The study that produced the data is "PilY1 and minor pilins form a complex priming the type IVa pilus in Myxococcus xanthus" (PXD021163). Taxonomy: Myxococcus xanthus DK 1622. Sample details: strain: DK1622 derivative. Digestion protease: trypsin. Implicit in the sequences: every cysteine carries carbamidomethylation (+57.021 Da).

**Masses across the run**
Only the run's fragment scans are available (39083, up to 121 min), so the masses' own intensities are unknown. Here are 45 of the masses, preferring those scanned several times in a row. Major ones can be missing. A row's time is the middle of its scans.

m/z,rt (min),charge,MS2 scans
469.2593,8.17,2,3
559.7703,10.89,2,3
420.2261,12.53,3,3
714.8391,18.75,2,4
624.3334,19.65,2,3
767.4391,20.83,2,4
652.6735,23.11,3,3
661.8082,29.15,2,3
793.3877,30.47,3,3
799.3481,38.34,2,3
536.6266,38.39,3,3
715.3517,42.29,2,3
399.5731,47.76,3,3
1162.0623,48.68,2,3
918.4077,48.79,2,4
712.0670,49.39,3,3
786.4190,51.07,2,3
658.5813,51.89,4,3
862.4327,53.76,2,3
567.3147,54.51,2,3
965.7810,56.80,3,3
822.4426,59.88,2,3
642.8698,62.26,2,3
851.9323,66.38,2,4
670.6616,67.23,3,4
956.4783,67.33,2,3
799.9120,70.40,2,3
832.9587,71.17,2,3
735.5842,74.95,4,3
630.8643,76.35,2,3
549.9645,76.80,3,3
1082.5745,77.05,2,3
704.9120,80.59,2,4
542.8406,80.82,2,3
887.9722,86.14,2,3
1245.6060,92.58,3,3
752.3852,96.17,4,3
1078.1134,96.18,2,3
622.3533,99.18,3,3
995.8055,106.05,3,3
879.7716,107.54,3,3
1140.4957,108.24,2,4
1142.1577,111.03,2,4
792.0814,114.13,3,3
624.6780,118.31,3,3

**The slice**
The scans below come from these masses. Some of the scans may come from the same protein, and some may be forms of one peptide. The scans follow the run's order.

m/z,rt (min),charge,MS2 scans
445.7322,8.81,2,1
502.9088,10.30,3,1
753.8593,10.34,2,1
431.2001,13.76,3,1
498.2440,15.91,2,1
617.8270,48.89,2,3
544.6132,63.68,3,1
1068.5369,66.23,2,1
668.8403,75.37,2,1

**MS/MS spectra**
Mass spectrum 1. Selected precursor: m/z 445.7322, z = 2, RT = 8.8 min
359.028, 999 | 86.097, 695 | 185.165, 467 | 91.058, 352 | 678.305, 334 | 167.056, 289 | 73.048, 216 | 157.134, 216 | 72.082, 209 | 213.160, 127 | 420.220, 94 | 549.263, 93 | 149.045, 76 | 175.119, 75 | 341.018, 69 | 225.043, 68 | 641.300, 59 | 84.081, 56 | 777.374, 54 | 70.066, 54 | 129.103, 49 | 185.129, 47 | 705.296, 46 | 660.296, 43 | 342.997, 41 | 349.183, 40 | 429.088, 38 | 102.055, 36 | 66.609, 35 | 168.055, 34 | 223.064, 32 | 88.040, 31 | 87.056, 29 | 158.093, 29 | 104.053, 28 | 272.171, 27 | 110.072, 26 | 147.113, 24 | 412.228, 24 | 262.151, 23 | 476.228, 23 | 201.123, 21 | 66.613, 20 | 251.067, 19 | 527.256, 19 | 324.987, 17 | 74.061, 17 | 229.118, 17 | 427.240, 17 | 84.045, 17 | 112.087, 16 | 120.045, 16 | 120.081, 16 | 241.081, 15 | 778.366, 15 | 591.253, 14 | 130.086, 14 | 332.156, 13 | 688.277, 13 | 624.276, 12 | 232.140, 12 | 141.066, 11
Peptide: LVEEASSR (confidence 0.99)
Source protein: SAM-dependent methyltransferase (MXAN_5681, Q1D0K4)
Assignments:
72.08	imm V
84.05	imm E-H2O
86.10	imm L/I
102.06	imm E
112.09	imm R-NH3
158.09	y1-NH3
175.12	y1
185.17	a2
201.12	int VE-CO
213.16	b2
229.12	int VE
262.15	y2
332.16	y3-NH3
349.18	y3
420.22	y4
549.26	y5
660.30	y6-H2O
678.31	y6
777.37	y7

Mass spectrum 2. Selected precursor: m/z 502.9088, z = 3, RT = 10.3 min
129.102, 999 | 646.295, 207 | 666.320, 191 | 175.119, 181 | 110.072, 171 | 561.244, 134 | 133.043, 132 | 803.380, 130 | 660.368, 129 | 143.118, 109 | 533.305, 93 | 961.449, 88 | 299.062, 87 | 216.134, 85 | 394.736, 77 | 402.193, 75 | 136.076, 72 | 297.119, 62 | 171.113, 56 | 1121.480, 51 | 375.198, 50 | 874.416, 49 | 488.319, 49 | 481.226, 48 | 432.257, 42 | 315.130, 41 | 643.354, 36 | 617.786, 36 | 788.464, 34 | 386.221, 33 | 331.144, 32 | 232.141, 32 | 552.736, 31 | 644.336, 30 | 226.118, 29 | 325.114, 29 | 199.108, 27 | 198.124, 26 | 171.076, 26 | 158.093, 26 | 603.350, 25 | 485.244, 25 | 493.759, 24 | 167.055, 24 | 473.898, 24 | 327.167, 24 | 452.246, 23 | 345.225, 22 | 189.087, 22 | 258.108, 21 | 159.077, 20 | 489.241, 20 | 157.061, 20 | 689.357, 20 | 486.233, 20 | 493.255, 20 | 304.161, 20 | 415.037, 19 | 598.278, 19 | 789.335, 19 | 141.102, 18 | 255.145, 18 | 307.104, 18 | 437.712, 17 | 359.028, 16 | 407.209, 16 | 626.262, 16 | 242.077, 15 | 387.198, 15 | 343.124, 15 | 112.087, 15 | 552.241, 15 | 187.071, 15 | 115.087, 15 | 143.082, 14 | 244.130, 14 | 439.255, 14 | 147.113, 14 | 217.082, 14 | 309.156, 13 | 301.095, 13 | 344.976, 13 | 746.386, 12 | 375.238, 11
Peptide: SKGLCSAHYQAER (confidence 0.99)
Source protein: Vegetative protein (MXAN_2650, Q1D904)
Assignments:
110.07	imm H
112.09	imm R-NH3
133.04	imm C(cam)
136.08	imm Y
158.09	y1-NH3
175.12	y1
198.12	b2-H2O
199.11	b2-NH3
216.13	b2
255.15	b3-H2O
304.16	y2
331.14	int GLC
375.20	y3
402.19	y6++
437.71	y7++
473.90	y12+++
481.23	y8++
485.24	y4-H2O
486.23	y4-NH3
552.24	y9-H2O++
561.24	y9++
617.79	y10++
646.30	y11++
666.32	y5
803.38	y6
874.42	y7
961.45	y8
1121.48	y9

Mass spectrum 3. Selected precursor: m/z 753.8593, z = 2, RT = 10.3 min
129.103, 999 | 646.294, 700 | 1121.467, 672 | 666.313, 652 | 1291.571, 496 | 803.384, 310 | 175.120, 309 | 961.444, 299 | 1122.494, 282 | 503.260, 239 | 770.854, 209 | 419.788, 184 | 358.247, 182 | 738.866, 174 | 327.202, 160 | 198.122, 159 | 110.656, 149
Same neutral mass as scan 2, in a different charge state and at about the same time. The peaks in common include that scan's y1, y5, y6, y8, y9 and y11++.
Peptide: SKGLCSAHYQAER (confidence 0.99)
Source protein: Vegetative protein (MXAN_2650, Q1D904)
Assignments:
175.12	y1
198.12	b2-H2O
503.26	y4
646.29	y11++
666.31	y5
803.38	y6
961.44	y8
1121.47	y9
1291.57	y11

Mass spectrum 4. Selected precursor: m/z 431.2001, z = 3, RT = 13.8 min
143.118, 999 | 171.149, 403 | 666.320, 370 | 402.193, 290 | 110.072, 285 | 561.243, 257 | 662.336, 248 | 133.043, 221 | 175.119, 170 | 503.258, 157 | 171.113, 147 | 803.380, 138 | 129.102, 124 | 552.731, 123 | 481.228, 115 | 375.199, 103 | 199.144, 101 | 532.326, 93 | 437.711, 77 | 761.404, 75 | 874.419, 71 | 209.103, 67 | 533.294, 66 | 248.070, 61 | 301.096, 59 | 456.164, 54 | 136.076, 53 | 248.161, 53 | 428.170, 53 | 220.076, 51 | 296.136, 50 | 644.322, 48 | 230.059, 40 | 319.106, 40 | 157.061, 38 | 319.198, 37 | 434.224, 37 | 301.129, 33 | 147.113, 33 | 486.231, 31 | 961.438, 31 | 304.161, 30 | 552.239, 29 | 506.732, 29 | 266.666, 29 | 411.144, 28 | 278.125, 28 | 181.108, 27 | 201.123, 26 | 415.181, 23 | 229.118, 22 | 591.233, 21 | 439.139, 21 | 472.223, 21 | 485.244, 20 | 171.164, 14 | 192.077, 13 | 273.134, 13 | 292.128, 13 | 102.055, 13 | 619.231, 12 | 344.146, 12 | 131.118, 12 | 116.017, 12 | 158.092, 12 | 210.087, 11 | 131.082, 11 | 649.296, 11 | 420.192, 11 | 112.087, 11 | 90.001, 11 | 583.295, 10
Against scan 3, the neutral mass is about 215.13 Da lighter. Recurring here: scan 3's y1, y4, y5 and y6.
Peptide: GLCSAHYQAER (confidence 0.99)
Source protein: Vegetative protein (MXAN_2650, Q1D904)
Assignments:
102.06	imm E
110.07	imm H
112.09	imm R-NH3
133.04	imm C(cam)
136.08	imm Y
143.12	a2
158.09	y1-NH3
171.11	b2
175.12	y1
181.11	int AH-CO
209.10	int AH
220.08	int CS-CO
230.06	int CS-H2O
248.07	int CS
273.13	int HY-CO
278.13	int SAH-H2O
292.13	int YQ
296.14	int SAH
301.10	int CSA-H2O
301.13	int HY
304.16	y2
319.11	int CSA
375.20	y3
402.19	y6++
437.71	y7++
456.16	int CSAH
472.22	y8-H2O++
481.23	y8++
485.24	y4-H2O
486.23	y4-NH3
503.26	y4
552.24	y9-H2O++
552.73	y9-NH3++
561.24	y9++
649.30	y5-NH3
666.32	y5
803.38	y6
874.42	y7

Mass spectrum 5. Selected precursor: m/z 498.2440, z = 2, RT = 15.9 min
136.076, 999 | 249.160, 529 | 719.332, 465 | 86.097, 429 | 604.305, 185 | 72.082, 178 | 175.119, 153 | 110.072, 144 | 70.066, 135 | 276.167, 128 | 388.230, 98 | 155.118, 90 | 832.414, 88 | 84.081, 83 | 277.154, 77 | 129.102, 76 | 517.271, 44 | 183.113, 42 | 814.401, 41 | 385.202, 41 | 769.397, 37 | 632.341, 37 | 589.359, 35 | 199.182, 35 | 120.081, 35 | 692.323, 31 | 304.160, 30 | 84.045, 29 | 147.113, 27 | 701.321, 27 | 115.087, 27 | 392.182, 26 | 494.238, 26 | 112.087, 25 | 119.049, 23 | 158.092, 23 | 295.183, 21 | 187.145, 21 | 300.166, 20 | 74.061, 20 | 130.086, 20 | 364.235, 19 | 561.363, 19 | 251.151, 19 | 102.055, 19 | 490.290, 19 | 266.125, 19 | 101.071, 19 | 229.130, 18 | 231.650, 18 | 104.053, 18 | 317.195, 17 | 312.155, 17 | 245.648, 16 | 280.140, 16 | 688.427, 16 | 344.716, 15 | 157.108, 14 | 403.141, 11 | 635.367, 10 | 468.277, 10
Peptide: YLDSEAAAR (confidence 0.99)
Source protein: SAM-dependent methyltransferase (MXAN_5681, Q1D0K4)
Assignments:
84.05	imm E-H2O
86.10	imm L/I
102.06	imm E
112.09	imm R-NH3
136.08	imm Y
157.11	y1-H2O
158.09	y1-NH3
175.12	y1
229.13	y2-NH3
249.16	a2
277.15	b2
300.17	y3-NH3
317.20	y3
388.23	y4
392.18	b3
517.27	y5
604.31	y6
701.32	y7-H2O
719.33	y7
814.40	y8-H2O
832.41	y8
Likely co-fragmented peptide: HRPVVVITSNNEK (3+), giving y1 147.11, b4 490.29, b5 589.36, b6 688.43, y6 692.32

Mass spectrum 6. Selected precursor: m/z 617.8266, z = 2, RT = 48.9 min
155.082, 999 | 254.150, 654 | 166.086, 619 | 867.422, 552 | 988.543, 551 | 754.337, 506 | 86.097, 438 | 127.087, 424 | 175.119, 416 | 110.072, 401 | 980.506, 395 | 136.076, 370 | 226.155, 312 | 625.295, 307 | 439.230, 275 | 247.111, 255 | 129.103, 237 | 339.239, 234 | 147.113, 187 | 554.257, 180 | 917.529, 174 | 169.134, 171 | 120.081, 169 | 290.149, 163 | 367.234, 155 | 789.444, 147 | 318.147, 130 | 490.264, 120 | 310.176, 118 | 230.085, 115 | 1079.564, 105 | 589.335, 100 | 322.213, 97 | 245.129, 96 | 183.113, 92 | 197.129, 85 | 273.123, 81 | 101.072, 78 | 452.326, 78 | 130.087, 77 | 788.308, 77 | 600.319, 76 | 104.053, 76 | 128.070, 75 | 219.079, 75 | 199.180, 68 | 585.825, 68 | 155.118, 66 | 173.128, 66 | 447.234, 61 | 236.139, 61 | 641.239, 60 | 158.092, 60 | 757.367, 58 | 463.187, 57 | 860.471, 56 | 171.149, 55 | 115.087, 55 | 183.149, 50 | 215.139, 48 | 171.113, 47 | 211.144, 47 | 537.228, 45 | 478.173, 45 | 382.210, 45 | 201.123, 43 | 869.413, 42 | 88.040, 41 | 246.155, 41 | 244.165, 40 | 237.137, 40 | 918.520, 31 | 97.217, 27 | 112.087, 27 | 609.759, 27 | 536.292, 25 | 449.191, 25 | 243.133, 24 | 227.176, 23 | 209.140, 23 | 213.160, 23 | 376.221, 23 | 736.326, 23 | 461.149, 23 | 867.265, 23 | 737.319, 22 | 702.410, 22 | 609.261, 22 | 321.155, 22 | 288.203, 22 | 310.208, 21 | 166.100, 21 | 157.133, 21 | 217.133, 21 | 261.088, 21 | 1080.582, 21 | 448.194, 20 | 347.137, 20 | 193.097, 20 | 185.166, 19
Peptide: VM[Oxidation]AGASLVSLDR (confidence 0.99)
Source protein: Vegetative protein (MXAN_2650, Q1D904)
Assignments:
86.10	imm L/I
88.04	imm D
104.05	imm M
112.09	imm R-NH3
158.09	y1-NH3
175.12	y1
183.11	b2-CH4SO
247.11	b2
254.15	b3-CH4SO
273.12	y2-NH3
290.15	y2
318.15	b3
382.21	b5-CH4SO
490.26	y4
585.83	precursor-CH4SO++
589.34	y5
702.41	y6
789.44	y7
860.47	y8
988.54	y10

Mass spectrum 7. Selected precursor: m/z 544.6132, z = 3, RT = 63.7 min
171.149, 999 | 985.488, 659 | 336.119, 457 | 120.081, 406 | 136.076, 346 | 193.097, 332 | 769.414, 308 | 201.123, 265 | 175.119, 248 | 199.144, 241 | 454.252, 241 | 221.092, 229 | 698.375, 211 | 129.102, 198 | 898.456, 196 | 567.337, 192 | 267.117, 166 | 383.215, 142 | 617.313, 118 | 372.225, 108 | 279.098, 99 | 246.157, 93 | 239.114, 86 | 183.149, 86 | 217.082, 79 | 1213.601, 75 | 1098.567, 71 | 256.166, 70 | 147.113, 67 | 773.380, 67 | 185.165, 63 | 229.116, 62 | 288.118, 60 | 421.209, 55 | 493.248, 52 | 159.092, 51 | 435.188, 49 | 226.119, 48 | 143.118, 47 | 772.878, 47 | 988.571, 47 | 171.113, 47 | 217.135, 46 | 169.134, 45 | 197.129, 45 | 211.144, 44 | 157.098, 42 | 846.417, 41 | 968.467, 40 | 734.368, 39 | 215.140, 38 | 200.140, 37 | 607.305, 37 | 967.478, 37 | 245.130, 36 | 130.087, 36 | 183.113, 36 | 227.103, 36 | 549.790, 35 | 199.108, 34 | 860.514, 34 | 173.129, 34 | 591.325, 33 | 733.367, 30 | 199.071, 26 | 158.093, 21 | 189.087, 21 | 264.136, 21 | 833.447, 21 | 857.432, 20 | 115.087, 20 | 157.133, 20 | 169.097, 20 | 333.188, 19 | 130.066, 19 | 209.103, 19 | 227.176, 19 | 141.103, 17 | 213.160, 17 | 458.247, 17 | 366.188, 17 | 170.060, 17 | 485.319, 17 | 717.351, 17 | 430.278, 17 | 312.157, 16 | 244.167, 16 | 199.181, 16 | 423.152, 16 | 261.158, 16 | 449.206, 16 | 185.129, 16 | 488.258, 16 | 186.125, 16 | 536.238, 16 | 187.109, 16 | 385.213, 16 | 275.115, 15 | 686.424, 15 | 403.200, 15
Peptide: VVGYDISEAMLAHAR (confidence 0.99)
Source protein: SAM-dependent methyltransferase (MXAN_5681, Q1D0K4)
Assignments:
129.10	int VG-CO
136.08	imm Y
157.10	int VG
157.13	int LA-CO
158.09	y1-NH3
171.15	a2
173.13	int IS-CO
175.12	y1
183.11	int IS-H2O
185.13	int LA
189.09	int SE-CO
193.10	int GY-CO
199.07	int SE-H2O
199.14	b2
201.12	int IS
209.10	int AH
217.08	int SE
221.09	int GY
229.12	int DI
245.13	int ML
246.16	y2
256.17	b3
279.10	int YD
288.12	int SEA
336.12	int GYD
366.19	y3-NH3
383.22	y3
385.21	y7++
435.19	int VGYD
449.21	int GYDI
454.25	y4
493.25	y9++
549.79	y10++
567.34	y5
607.31	y11++
698.38	y6
717.35	y13++
734.37	b7
769.41	y7
898.46	y8
967.48	y9-H2O
968.47	y9-NH3
985.49	y9
1098.57	y10
1213.60	y11

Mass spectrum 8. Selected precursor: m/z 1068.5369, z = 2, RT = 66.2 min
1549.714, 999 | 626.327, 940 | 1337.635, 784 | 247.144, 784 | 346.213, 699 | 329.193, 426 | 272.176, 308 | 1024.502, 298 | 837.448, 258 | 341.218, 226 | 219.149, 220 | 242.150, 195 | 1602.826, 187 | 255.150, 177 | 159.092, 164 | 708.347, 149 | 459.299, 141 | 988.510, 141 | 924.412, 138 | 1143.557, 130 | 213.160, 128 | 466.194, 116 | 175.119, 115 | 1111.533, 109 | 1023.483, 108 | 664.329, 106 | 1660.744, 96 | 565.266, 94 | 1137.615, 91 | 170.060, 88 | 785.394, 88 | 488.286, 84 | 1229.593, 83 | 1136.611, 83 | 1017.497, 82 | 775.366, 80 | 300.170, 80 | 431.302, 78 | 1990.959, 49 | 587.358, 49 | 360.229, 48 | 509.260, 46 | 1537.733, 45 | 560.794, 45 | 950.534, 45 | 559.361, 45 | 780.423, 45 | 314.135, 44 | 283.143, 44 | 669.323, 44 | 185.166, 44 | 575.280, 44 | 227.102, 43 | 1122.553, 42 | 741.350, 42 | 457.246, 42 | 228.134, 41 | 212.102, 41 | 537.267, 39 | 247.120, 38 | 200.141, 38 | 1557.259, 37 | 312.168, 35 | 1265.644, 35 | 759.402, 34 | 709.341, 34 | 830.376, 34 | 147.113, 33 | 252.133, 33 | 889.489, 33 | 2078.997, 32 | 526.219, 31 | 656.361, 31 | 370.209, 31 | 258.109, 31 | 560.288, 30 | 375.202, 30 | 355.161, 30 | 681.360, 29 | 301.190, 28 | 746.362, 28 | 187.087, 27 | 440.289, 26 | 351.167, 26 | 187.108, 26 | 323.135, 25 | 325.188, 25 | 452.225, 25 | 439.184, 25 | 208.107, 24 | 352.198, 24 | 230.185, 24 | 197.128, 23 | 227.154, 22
Peptide: VFVLQPDPESPSVDPAEPGR (confidence 0.99)
Source protein: SAM-dependent methyltransferase (MXAN_5681, Q1D0K4)
Assignments:
175.12	y1
185.17	int VL-CO
187.11	int SV
213.16	int VL
219.15	a2
227.10	int PE
242.15	int LQ
247.14	b2
312.17	y3-NH3
314.14	int PES
329.19	y3
341.22	int VLQ
346.21	b3
355.16	int AEPG
360.23	int FVL
431.30	a4
439.18	int PDPE
459.30	b4
488.29	int FVLQ
559.36	a5
587.36	b5
626.33	y6
669.32	y13++
741.35	y7
775.37	y15++
830.38	y16-H2O++
1024.50	y10
1111.53	y11
1337.64	y13
1549.71	y15
1660.74	y16-NH3

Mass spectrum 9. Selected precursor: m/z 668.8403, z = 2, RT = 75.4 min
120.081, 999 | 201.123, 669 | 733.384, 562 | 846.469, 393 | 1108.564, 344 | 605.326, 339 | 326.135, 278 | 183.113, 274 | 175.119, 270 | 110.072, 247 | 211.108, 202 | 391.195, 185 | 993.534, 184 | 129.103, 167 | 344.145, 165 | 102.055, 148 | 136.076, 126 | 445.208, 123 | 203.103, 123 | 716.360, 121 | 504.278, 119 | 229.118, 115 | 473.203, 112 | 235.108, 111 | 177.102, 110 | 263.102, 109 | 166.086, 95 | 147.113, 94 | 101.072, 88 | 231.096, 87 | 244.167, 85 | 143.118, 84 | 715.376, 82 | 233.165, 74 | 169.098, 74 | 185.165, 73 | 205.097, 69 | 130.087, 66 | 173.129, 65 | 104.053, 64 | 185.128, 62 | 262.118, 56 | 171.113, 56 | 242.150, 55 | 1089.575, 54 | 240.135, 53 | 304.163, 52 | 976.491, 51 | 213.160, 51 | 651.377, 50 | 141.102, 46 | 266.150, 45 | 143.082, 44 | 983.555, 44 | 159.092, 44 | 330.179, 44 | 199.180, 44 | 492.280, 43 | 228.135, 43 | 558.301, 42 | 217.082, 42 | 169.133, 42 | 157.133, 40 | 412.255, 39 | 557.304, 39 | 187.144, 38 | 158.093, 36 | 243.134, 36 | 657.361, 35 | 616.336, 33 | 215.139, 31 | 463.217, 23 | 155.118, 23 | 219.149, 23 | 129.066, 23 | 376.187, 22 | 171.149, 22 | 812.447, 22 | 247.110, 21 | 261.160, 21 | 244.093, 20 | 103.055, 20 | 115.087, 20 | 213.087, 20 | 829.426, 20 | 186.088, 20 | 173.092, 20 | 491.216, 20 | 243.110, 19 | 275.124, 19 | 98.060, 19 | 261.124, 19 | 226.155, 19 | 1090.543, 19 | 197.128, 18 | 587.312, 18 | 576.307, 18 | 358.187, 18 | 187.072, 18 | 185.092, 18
Peptide: EVDFLQTLSER (confidence 0.99)
Source protein: SAM-dependent methyltransferase (MXAN_5681, Q1D0K4)
Assignments:
101.07	imm Q
102.06	a1
120.08	imm F
158.09	y1-NH3
175.12	y1
187.14	int TL-CO
197.13	int TL-H2O
201.12	a2
211.11	b2-H2O
215.14	int TL
217.08	int SE
229.12	b2
233.17	int FL-CO
235.11	int DF-CO
242.15	int LQ
261.16	int FL
263.10	int DF
304.16	y2
326.14	b3-H2O
344.15	b3
358.19	y6-H2O++
376.19	int DFL
391.20	y3
463.22	a4
473.20	b4-H2O
491.22	b4
504.28	y4
587.31	y5-H2O
605.33	y5
715.38	y6-H2O
716.36	y6-NH3
733.38	y6
846.47	y7
993.53	y8
1108.56	y9

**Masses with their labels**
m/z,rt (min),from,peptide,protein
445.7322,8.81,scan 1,LVEEASSR,SAM-dependent methyltransferase (Q1D0K4)
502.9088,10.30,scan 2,SKGLCSAHYQAER,Vegetative protein (Q1D904)
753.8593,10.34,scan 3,SKGLCSAHYQAER,Vegetative protein (Q1D904)
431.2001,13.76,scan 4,GLCSAHYQAER,Vegetative protein (Q1D904)
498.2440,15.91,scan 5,YLDSEAAAR,SAM-dependent methyltransferase (Q1D0K4)
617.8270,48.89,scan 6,VM[Oxidation]AGASLVSLDR,Vegetative protein (Q1D904)
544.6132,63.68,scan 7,VVGYDISEAMLAHAR,SAM-dependent methyltransferase (Q1D0K4)
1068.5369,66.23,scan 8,VFVLQPDPESPSVDPAEPGR,SAM-dependent methyltransferase (Q1D0K4)
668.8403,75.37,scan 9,EVDFLQTLSER,SAM-dependent methyltransferase (Q1D0K4)

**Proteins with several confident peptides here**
- Scans 1, 5, 7, 8 and 9: 5 peptides of SAM-dependent methyltransferase (MXAN_5681, Q1D0K4). These scans cover residues 25-35, 53-60, 64-78, 120-128 and 254-273 of its 294 residues.
- Scans 2, 3, 4 and 6: 3 peptides of Vegetative protein (MXAN_2650, Q1D904). These scans cover residues 65-76 and 89-101 of its 111 residues.